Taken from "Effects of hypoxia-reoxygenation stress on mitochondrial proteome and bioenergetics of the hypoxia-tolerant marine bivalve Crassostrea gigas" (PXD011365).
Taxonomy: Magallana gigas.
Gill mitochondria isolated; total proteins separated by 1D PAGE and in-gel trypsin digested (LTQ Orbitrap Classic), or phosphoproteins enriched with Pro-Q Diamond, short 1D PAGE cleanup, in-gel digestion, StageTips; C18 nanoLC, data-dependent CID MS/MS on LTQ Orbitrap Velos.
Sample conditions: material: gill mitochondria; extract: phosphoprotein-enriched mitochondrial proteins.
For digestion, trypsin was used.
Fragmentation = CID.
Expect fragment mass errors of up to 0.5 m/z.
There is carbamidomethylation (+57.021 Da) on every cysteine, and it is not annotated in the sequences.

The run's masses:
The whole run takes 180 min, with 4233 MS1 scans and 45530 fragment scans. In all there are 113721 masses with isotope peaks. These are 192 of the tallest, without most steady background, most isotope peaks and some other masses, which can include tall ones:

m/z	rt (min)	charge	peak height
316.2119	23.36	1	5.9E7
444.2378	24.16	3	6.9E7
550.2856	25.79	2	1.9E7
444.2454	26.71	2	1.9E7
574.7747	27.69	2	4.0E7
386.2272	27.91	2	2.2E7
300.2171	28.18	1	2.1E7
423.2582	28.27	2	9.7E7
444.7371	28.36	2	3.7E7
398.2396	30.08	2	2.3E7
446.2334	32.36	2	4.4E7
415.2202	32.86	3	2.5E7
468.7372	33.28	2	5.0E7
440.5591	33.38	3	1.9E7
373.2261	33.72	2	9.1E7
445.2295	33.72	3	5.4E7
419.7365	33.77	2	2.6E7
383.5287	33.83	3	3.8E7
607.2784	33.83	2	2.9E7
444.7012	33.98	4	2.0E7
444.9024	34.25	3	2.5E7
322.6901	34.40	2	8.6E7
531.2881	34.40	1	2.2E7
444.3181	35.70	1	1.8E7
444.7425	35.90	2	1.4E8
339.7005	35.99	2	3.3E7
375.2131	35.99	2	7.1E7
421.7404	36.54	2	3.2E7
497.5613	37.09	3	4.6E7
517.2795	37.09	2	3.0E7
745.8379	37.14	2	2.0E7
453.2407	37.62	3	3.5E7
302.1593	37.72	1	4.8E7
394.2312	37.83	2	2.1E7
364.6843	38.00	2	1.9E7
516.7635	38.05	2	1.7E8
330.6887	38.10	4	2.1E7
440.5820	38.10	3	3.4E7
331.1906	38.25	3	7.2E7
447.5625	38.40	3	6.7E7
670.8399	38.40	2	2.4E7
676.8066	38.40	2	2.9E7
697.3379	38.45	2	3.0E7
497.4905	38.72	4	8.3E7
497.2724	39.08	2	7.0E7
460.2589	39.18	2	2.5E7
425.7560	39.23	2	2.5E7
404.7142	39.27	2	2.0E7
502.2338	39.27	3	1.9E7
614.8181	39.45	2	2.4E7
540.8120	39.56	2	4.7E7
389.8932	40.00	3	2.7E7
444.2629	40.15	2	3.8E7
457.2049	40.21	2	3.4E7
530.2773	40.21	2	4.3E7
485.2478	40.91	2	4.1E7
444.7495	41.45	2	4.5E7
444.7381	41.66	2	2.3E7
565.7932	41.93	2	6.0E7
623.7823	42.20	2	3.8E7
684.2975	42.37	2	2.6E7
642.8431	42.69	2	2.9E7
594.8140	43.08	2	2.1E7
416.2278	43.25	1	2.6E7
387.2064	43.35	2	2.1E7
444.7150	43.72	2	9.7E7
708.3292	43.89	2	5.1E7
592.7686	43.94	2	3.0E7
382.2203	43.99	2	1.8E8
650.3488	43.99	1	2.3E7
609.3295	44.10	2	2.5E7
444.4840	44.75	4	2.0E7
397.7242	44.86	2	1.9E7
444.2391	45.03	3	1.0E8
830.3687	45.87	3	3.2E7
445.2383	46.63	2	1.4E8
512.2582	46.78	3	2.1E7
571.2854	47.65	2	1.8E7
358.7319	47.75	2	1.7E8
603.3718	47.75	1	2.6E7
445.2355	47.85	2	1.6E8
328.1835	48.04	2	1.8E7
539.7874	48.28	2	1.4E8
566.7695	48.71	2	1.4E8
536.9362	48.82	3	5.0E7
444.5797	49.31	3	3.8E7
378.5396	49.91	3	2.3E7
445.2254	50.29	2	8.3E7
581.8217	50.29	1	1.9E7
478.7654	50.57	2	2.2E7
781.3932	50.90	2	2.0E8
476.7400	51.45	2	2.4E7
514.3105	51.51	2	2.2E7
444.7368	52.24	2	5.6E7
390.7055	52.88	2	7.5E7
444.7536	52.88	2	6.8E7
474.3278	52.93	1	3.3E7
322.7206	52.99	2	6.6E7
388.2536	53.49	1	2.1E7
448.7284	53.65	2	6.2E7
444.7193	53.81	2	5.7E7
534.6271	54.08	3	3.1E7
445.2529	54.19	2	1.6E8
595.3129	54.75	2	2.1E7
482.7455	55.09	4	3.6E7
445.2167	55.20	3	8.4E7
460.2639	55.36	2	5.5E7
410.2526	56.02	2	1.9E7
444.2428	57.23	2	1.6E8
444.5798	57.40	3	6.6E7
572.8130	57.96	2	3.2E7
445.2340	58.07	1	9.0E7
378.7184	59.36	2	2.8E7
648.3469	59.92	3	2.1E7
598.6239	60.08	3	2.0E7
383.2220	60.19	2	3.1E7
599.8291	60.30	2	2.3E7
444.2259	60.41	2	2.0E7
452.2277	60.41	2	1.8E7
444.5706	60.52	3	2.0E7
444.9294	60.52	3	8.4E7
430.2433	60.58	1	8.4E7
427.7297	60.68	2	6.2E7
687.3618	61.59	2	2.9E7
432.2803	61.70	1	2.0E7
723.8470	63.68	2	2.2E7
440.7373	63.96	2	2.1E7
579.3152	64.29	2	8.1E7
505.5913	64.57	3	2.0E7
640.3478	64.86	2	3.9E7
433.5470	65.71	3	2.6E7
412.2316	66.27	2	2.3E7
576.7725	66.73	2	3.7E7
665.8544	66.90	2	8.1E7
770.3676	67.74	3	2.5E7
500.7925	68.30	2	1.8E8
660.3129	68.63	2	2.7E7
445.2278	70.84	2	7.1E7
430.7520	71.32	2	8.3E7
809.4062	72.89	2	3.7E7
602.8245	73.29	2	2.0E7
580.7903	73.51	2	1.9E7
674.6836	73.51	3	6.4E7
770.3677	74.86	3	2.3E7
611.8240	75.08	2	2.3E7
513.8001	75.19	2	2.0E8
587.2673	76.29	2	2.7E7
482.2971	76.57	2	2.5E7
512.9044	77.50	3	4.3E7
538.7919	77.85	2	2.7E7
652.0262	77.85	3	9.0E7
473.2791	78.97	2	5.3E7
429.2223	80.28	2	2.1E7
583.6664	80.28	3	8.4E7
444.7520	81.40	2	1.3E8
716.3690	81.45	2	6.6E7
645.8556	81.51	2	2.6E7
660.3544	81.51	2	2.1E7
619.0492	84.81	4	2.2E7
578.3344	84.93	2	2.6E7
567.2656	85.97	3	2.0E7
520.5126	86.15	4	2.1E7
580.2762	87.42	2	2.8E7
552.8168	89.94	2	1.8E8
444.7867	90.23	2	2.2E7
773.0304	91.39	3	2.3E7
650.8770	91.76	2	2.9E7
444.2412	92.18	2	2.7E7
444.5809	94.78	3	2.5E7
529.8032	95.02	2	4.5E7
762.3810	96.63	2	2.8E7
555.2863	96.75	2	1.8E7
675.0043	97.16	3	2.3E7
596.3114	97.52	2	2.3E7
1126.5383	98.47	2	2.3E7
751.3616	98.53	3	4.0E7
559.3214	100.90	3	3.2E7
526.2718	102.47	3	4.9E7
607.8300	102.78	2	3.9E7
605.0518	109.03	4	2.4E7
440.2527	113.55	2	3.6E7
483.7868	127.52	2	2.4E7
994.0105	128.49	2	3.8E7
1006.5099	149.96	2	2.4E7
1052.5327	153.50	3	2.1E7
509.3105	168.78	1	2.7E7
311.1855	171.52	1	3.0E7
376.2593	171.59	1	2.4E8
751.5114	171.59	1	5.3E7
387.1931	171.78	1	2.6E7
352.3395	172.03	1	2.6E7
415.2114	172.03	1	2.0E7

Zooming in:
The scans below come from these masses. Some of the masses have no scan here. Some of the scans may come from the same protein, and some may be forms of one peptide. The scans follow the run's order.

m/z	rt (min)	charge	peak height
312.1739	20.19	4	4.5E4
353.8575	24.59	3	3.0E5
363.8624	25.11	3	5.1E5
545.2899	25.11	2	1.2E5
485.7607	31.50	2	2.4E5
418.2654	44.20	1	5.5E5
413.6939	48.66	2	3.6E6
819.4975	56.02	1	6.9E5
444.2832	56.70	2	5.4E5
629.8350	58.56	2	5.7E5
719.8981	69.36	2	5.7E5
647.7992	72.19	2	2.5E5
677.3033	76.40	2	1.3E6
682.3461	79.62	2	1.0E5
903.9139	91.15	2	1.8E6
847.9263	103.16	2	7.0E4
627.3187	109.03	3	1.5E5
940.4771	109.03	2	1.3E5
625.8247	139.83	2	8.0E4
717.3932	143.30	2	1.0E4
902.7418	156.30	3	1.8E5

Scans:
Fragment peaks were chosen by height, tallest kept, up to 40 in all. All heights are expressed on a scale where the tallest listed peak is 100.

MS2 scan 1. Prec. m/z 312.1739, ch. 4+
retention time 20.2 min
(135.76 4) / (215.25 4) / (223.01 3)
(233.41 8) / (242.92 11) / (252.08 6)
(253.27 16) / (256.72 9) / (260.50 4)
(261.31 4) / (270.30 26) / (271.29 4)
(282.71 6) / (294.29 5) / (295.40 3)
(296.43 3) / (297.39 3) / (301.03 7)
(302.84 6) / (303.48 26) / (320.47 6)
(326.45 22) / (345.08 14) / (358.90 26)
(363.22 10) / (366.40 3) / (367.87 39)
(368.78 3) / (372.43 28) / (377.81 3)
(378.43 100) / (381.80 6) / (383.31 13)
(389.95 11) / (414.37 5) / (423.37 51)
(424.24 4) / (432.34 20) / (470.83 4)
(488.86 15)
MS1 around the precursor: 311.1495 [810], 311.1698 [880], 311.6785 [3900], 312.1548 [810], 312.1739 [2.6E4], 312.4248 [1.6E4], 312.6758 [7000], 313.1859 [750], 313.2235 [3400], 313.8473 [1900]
Interpretation: LRIEECAAKR [confident]
From: methylmalonyl-CoA mutase (CGI_10009501, K1QE55, Magallana gigas)
What each peak is: y6 2+ 367.87; y7 2+ +E 432.34; y8 2+ +I 488.86; y8 3+ 326.45; y9 3+ +R 378.43; b2 +LR 270.30; b3 +I 383.31; b4 2+ +E 256.72; y6-H2O 2+ 358.90; y7-H2O 2+ 423.37; b2-NH3 253.27; y5 2+ or y2 303.48

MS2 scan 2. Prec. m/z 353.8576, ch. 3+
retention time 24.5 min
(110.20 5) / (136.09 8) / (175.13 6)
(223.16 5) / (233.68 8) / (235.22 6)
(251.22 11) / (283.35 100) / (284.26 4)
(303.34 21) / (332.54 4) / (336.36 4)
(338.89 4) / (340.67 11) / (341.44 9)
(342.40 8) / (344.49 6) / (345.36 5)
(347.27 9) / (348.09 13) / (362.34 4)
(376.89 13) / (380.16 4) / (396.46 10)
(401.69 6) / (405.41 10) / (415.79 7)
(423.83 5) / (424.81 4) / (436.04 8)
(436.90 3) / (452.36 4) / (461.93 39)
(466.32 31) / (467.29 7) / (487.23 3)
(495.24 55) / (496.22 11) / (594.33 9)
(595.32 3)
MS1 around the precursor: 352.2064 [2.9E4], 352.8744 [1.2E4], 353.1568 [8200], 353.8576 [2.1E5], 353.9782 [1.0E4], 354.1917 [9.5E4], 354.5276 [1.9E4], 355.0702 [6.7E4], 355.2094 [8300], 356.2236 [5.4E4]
Interpretation: HIEDVYKR [leaning]; else HLEDVYKR [doubtful]
From: Uncharacterized protein (A0A8W8JX15, Magallana gigas)
What each peak is, taking the likeliest candidate: y1 +R 175.13; y2 +K 303.34; y3 +Y 466.32; y3 2+ 233.68; y4 2+ +V 283.35; y5 2+ +D 340.67; y6 2+ +E 405.41; y7 2+ +I 461.93; b2 +HI 251.22; b3 +E 380.16; b4 +D 495.24; b5 +V 594.33; y6-H2O 2+ 396.46; a2 223.16; parent-H2O 3+ 348.09; Y immonium 136.09; y3 13C 467.29; b4 13C 496.22; b5 13C 595.32

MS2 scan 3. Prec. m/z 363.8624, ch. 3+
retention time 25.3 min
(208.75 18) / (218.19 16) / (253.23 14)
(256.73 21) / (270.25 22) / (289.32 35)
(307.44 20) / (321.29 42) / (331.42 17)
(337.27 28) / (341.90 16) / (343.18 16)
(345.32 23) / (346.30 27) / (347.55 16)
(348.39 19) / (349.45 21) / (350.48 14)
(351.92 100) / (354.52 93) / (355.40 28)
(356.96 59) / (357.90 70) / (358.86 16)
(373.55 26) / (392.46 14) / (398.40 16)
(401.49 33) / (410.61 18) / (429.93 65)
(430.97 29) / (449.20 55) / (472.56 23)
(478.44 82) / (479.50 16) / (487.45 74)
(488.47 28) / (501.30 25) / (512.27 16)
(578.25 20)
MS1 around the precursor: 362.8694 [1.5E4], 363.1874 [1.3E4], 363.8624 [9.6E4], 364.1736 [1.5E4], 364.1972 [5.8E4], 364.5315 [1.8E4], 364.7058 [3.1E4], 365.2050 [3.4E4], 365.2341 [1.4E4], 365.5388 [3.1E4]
Against scan 1, this peptide measures about 156.10 Da lighter. The peaks in common include that scan's b2 and b4 2+. Shifted by that mass, divided by the ion's charge: scan 1's y7 2+ to 354.52 (y6 2+ here).
Interpretation: LRIEECAAK [confident]
From: methylmalonyl-CoA mutase (CGI_10009501, K1QE55, Magallana gigas)
What each peak is: y2 +AK 218.19; y3 +A 289.32; y4 +C 449.20; y5 +E 578.25; y6 2+ +E 354.52; b2 +LR 270.25; b4 +IE 512.27; b4 2+ 256.73; b5 2+ +E 321.29; b6 2+ +C 401.49; b8 2+ +AA 472.56; b2-NH3 253.23; parent-H2O 3+ 357.90

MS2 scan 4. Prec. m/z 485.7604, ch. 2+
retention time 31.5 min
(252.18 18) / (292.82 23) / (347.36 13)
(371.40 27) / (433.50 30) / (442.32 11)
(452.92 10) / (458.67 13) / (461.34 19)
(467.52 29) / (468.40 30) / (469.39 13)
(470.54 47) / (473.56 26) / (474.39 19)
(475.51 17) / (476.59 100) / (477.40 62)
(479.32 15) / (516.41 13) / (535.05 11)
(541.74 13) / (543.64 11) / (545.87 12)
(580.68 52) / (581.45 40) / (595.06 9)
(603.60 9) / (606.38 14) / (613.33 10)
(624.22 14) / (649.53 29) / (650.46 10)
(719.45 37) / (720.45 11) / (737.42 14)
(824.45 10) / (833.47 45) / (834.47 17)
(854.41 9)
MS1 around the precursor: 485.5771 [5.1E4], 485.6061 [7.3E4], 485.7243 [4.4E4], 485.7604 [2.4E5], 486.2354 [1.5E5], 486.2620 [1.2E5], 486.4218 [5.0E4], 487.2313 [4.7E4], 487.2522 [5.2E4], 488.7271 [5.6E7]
Interpretation: HNLMQLSK [confident]
From: Uncharacterized protein (A0A8W8JX15, Magallana gigas)
What each peak is: y3 +LSK 347.36; y5 +MQ 606.38; y6 +L 719.45; y7 +N 833.47; b2 +HN 252.18; b5 +LMQ 624.22; b6 +L 737.42; b7 +S 824.45; b4-NH3 479.32; parent-H2O 2+ 476.59; y6 13C 720.45; y7 13C 834.47

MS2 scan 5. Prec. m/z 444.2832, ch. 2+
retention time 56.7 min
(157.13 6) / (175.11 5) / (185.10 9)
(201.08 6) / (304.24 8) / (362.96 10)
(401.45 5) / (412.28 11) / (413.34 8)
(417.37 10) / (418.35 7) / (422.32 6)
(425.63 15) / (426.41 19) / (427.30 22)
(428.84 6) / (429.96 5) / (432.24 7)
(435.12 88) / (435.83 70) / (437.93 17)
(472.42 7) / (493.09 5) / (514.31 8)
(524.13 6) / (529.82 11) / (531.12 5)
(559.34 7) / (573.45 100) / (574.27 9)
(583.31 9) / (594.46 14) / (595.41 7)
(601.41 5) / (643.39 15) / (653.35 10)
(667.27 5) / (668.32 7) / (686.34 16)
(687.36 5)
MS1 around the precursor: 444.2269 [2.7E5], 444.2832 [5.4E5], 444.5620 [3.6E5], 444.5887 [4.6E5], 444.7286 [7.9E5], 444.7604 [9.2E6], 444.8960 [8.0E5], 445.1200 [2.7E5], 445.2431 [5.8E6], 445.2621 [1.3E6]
Interpretation: no peptide assigned

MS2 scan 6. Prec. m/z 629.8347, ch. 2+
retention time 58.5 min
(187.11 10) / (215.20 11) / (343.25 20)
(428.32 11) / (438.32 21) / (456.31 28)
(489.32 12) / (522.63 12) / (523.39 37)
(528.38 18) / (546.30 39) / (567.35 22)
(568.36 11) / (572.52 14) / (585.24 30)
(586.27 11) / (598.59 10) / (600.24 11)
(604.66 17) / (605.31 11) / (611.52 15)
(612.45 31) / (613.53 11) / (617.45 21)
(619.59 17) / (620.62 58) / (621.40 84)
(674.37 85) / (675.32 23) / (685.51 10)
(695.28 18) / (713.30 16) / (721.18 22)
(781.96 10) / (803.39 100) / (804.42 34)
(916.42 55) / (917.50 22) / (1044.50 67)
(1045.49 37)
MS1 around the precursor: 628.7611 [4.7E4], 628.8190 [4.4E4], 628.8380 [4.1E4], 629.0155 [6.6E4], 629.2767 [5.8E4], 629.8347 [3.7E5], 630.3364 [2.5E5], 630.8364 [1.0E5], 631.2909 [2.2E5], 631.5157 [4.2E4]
Interpretation: TLGAIEGAGDNIK [confident]
From: Uncharacterized protein (A0A8W8JX15, Magallana gigas)
What each peak is: y4 489.32; y5 +G 546.30; y6 +A 617.45; y7 +G 674.37; y8 +E 803.39; y9 +I 916.42; y11 +GA 1044.50; b2 +TL 215.20; b4 +GA 343.25; b5 +I 456.31; b6 +E 585.24; b8 +GA 713.30; y5-H2O 528.38; b5-H2O 438.32; b6-H2O 567.35; b8-H2O 695.28; a2 187.11; a5 428.32; parent-H2O 2+ 620.62; b6-H2O 13C 568.36; b6 13C 586.27; y7 13C 675.32; y8 13C 804.42; y9 13C 917.50; y11 13C 1045.49

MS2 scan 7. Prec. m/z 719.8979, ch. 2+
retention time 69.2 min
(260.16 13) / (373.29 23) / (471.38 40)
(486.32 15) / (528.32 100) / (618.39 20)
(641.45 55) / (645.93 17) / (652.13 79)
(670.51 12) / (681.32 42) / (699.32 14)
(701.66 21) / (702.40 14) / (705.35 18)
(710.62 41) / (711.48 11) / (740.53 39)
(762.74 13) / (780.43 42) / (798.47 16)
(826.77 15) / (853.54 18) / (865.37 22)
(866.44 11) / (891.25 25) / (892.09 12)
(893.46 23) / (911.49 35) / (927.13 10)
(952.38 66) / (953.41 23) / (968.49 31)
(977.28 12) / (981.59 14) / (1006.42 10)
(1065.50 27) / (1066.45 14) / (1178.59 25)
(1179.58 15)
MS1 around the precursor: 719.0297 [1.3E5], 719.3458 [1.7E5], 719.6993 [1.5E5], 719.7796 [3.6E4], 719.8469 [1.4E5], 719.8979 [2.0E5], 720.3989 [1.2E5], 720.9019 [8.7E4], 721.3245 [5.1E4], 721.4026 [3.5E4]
Interpretation: EQAEQIVLGPQVK [confident]
From: 40S ribosomal protein S14 (A0A8W8JJR6, Magallana gigas)
What each peak is: y4 471.38; y5 +G 528.32; y6 +L 641.45; y7 +V 740.53; y8 +I 853.54; y9 +Q 981.59; b6 699.32; b7 +V 798.47; b8 +L 911.49; b9 +G 968.49; b10 +P 1065.50; b6-H2O 681.32; b7-H2O 780.43; b8-H2O 893.46; parent-H2O 2+ 710.62; b10 13C 1066.45

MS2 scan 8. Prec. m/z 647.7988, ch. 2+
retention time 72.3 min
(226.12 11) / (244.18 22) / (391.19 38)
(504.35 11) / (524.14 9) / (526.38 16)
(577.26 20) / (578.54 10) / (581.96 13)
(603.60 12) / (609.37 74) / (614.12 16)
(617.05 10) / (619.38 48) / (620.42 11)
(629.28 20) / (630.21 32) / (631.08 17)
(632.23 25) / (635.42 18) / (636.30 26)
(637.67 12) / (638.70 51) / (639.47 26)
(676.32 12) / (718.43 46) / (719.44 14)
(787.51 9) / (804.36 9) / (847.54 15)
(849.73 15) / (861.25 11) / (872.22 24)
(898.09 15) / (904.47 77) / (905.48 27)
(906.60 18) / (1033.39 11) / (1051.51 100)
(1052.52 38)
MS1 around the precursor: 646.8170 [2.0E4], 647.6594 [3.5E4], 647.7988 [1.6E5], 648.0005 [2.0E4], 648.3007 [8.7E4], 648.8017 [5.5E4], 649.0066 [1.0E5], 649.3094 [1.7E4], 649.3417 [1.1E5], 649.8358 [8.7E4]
Interpretation: NEFGEVDEISR [confident]
From: methylmalonyl-CoA mutase (CGI_10009501, K1QE55, Magallana gigas)
What each peak is: y4 504.35; y5 +D 619.38; y6 +V 718.43; y7 +E 847.54; y8 +G 904.47; y9 +F 1051.51; y9 2+ 526.38; b2 +NE 244.18; b3 +F 391.19; b5 +GE 577.26; b6 +V 676.32; b9 +DEI 1033.39; y10-H2O 2+ 581.96; b2-H2O 226.12; parent-H2O 2+ 638.70; y5 13C 620.42; y6 13C 719.44; y8 13C 905.48; y9 13C 1052.52

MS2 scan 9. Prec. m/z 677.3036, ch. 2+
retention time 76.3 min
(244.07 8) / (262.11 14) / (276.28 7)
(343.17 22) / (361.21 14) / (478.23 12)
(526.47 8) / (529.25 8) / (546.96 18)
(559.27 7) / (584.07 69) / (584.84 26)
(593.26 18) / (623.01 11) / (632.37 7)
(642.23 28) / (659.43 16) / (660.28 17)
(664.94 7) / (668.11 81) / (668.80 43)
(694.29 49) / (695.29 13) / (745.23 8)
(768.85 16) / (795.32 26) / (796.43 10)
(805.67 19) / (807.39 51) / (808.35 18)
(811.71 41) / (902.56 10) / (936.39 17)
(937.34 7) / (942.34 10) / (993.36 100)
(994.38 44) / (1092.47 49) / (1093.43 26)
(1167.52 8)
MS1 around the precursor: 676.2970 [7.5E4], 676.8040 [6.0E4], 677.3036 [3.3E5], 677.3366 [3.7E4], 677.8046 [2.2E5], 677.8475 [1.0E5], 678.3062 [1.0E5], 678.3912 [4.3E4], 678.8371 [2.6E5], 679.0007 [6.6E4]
Interpretation: CTVGEITDAMEK [confident]
From: methylmalonyl-CoA mutase (CGI_10009501, K1QE55, Magallana gigas)
What each peak is: y2 +EK 276.28; y4 +AM 478.23; y5 +D 593.26; y6 +T 694.29; y7 +I 807.39; y8 +E 936.39; y9 +G 993.36; y10 +V 1092.47; y10 2+ 546.96; b2 +CT 262.11; b3 +V 361.21; b6 +GEI 660.28; b2-H2O 244.07; b3-H2O 343.17; b5-H2O 529.25; b6-H2O 642.23; a6 632.37; parent-H2O 2+ 668.11; y6 13C 695.29; y7 13C 808.35; y8 13C 937.34; y9 13C 994.38; y10 13C 1093.43

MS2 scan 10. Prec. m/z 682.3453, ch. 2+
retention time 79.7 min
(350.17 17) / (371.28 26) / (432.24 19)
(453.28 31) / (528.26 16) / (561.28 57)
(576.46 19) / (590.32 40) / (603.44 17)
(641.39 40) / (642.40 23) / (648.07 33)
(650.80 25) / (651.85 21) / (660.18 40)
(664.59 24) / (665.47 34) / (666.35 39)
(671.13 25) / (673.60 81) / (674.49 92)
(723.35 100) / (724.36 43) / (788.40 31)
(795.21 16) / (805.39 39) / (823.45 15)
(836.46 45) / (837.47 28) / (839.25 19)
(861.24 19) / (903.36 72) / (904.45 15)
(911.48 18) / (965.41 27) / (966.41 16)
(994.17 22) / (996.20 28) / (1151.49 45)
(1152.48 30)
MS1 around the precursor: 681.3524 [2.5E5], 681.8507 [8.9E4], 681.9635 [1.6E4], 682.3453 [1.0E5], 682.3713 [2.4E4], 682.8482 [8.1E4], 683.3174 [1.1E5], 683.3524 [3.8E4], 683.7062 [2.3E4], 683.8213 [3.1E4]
Interpretation: VLGEEIGNVYDR [confident]
From: Metal transporter CNNM2 (CGI_10025747, K1QX39, Magallana gigas)
What each peak is: y3 +YDR 453.28; y5 +NV 666.35; y6 +G 723.35; y7 +I 836.46; y8 +E 965.41; y10 +GE 1151.49; y10 2+ 576.46; b5 528.26; b6 +I 641.39; b9 +GNV 911.48; a4 371.28; parent-H2O 2+ 673.60; y6 13C 724.36; y7 13C 837.47; y8 13C 966.41; y10 13C 1152.48

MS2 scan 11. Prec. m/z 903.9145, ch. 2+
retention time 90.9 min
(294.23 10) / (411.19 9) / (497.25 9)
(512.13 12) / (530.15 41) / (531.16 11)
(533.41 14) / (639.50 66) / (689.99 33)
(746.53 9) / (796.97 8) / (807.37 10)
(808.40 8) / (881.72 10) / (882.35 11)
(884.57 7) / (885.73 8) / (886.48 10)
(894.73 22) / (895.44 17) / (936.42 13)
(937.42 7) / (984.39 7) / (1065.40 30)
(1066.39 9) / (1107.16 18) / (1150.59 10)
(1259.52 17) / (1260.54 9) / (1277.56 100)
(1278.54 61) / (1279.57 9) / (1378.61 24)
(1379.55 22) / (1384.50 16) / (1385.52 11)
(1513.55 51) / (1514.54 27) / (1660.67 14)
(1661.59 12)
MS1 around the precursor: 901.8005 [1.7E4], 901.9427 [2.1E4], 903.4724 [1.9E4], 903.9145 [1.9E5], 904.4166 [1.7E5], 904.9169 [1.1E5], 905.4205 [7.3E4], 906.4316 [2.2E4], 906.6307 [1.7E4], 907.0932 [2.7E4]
Interpretation: none found

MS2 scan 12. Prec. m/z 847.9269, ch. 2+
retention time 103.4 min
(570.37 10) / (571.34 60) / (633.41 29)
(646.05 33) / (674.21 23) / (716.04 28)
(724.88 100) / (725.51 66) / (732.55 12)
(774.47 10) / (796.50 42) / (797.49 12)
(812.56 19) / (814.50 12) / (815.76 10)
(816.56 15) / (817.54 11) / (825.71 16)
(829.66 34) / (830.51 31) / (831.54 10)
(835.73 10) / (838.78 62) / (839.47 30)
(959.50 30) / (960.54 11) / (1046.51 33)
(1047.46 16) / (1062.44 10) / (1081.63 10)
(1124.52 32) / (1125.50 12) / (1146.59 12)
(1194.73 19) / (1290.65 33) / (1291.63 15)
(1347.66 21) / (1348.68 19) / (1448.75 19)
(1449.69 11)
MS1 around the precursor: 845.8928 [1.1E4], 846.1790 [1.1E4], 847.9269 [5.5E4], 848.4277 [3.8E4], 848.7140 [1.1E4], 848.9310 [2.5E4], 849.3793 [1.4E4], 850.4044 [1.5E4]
Interpretation: FVTGPFSYYGTQSLK [confident]
From: Metal transporter CNNM2 (CGI_10025747, K1QX39, Magallana gigas)
What each peak is: y6 633.41; y7 +Y 796.50; y8 +Y 959.50; y9 +S 1046.51; y11 +PF 1290.65; y11 2+ 646.05; y12 +G 1347.66; y13 +T 1448.75; y13 2+ 724.88; y14 2+ +V 774.47; b9 1062.44; b12 +GTQ 1348.68; y13-H2O 2+ 716.04; parent-H2O 2+ 838.78; y7 13C 797.49; y8 13C 960.54; y9 13C 1047.46; y11 13C 1291.63; y13 13C 1449.69

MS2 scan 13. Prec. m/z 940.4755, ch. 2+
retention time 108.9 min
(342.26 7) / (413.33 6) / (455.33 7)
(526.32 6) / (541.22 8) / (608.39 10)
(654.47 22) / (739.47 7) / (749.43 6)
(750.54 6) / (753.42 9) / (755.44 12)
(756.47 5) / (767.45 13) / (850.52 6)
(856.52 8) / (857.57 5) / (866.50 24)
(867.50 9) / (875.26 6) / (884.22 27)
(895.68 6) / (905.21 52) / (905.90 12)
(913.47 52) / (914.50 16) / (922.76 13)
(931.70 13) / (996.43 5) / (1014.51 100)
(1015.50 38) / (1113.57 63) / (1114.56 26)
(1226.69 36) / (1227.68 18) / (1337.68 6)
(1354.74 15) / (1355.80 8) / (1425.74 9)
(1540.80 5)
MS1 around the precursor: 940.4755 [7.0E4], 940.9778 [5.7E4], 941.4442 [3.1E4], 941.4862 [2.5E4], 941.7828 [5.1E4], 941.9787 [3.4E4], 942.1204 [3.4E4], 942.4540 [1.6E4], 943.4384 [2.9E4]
Interpretation: LPEDAQLVTGTFSCTLK [confident]
From: Coatomer subunit gamma (A0A8W8M032, Magallana gigas)
What each peak is: y5 608.39; y6 +F 755.44; y7 +T 856.52; y8 +G 913.47; y9 +T 1014.51; y10 +V 1113.57; y11 +L 1226.69; y12 +Q 1354.74; y13 +A 1425.74; y14 +D 1540.80; y16 2+ +PE 884.22; b4 455.33; b5 +A 526.32; b6 +Q 654.47; b7 +L 767.45; b8 +V 866.50; y9-H2O 996.43; y12-NH3 1337.68; b7-H2O 749.43; b7-NH3 750.54; a7 739.47; parent-H2O 2+ 931.70; y6 13C 756.47; y7 13C 857.57; b8 13C 867.50; y8 13C 914.50; y9 13C 1015.50; y10 13C 1114.56; y11 13C 1227.68; y12 13C 1355.80

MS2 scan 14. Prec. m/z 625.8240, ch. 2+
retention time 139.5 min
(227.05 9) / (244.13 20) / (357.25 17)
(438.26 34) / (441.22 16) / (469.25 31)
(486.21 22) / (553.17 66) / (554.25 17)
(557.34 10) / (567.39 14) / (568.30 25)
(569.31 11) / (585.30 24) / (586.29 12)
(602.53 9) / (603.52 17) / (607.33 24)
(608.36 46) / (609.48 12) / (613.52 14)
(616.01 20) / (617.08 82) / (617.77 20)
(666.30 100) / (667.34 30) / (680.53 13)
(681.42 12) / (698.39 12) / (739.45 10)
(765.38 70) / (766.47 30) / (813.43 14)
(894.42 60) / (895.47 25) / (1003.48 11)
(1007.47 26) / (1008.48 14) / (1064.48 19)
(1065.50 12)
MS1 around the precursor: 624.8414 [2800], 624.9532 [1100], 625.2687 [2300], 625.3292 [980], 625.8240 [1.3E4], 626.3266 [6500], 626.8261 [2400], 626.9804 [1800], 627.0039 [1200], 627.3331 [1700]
Interpretation: WGLEVLDSFGK [confident]
From: Nose resistant-to-fluoxetine protein N-terminal domain-containing protein (A0A8W8KSV0, Magallana gigas)
What each peak is: y4 438.26; y5 +D 553.17; y6 +L 666.30; y7 +V 765.38; y8 +E 894.42; y9 +L 1007.47; y10 +G 1064.48; b2 +WG 244.13; b3 +L 357.25; b4 +E 486.21; b5 +V 585.30; b6 +L 698.39; b7 +D 813.43; b2-NH3 227.05; parent-H2O 2+ 617.08; y5 13C 554.25; b5 13C 586.29; y6 13C 667.34; y7 13C 766.47; y8 13C 895.47; y9 13C 1008.48; y10 13C 1065.50

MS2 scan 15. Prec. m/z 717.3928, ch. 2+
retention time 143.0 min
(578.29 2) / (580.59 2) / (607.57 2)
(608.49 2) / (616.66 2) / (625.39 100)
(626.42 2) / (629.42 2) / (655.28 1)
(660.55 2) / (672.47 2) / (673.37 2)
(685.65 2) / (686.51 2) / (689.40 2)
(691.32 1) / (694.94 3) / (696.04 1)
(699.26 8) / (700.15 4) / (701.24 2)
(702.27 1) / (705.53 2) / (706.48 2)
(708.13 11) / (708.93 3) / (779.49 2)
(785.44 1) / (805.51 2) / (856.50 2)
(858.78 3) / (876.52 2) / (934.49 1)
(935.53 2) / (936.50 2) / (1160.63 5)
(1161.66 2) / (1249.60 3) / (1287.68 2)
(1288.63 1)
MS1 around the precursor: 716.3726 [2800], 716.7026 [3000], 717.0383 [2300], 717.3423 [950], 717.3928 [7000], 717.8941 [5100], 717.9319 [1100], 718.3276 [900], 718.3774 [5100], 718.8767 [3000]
Interpretation: AIPEFANLGNLFK [confident]
From: Coatomer subunit gamma (A0A8W8M032, Magallana gigas)
What each peak is: y7 805.51; y11 1249.60; y11 2+ 625.39; b6 629.42; parent-H2O 2+ 708.13

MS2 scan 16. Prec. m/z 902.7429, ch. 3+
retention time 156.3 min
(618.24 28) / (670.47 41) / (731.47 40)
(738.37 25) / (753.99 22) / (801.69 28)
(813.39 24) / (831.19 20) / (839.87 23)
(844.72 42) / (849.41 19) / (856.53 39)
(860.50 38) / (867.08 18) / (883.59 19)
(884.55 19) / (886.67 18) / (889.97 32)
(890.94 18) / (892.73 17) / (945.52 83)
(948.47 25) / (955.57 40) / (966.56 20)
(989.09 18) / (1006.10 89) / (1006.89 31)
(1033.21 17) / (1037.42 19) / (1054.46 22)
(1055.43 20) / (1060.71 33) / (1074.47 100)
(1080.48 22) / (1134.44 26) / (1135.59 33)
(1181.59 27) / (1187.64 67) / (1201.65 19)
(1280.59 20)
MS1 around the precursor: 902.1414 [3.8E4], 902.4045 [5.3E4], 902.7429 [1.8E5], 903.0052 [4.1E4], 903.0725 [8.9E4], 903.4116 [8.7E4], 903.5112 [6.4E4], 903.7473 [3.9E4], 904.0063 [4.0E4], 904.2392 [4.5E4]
Interpretation: VADPWGGSYMMESLTNDIYDEALK isolated at M+1 [tentative]
From: methylmalonyl-CoA mutase (CGI_10009501, K1QE55, Magallana gigas), if the peptide is right
What each peak is: y6 738.37; y8 +DI 966.56; y9 +N 1080.48; y10 +T 1181.59; b15 2+ 813.39; y8-H2O 948.47; y21-H2O 2+ 1201.65; b14-H2O 2+ 753.99

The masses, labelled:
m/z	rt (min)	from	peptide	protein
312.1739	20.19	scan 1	LRIEECAAKR	methylmalonyl-CoA mutase (K1QE55)
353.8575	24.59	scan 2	HIEDVYKR (I or L uncertain)	Uncharacterized protein (A0A8W8JX15)
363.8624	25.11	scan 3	LRIEECAAK	methylmalonyl-CoA mutase (K1QE55)
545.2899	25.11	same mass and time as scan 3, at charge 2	LRIEECAAK	methylmalonyl-CoA mutase (K1QE55)
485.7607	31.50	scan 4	HNLMQLSK	Uncharacterized protein (A0A8W8JX15)
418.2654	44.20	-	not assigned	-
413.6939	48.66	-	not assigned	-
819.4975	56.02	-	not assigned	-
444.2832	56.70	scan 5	not assigned	-
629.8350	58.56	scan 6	TLGAIEGAGDNIK	Uncharacterized protein (A0A8W8JX15)
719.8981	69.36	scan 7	EQAEQIVLGPQVK	40S ribosomal protein S14 (A0A8W8JJR6)
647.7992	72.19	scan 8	NEFGEVDEISR	methylmalonyl-CoA mutase (K1QE55)
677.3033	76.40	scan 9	CTVGEITDAMEK	methylmalonyl-CoA mutase (K1QE55)
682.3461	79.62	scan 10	VLGEEIGNVYDR	Metal transporter CNNM2 (K1QX39)
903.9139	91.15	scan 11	not assigned	-
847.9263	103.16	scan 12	FVTGPFSYYGTQSLK	Metal transporter CNNM2 (K1QX39)
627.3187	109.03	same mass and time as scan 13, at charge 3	LPEDAQLVTGTFSCTLK	Coatomer subunit gamma (A0A8W8M032)
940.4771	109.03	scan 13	LPEDAQLVTGTFSCTLK	Coatomer subunit gamma (A0A8W8M032)
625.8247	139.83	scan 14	WGLEVLDSFGK	Nose resistant-to-fluoxetine protein N-terminal domain-containing protein (A0A8W8KSV0)
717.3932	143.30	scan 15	AIPEFANLGNLFK	Coatomer subunit gamma (A0A8W8M032)
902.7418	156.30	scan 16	VADPWGGSYMMESLTNDIYDEALK isolated at M+1 (uncertain)	methylmalonyl-CoA mutase (K1QE55), if the peptide is right

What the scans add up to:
- Scans 1, 3, 8 and 9: 4 peptides of methylmalonyl-CoA mutase (CGI_10009501, K1QE55, Magallana gigas). These scans cover residues 453-462, 547-558 and 576-586 of its 741 residues. Scan 16 may belong here too.
- Scans 2, 4 and 6: 3 peptides of Uncharacterized protein (A0A8W8JX15, Magallana gigas). These scans cover residues 164-171, 315-327 and 480-487 of its 612 residues.
- Scans 10 and 12: 2 peptides of Metal transporter CNNM2 (CGI_10025747, K1QX39, Magallana gigas). These scans cover residues 579-590 and 876-890 of its 1096 residues.
- Scans 13 and 15: 2 peptides of Coatomer subunit gamma (A0A8W8M032, Magallana gigas). These scans cover residues 621-633 and 714-730 of its 876 residues.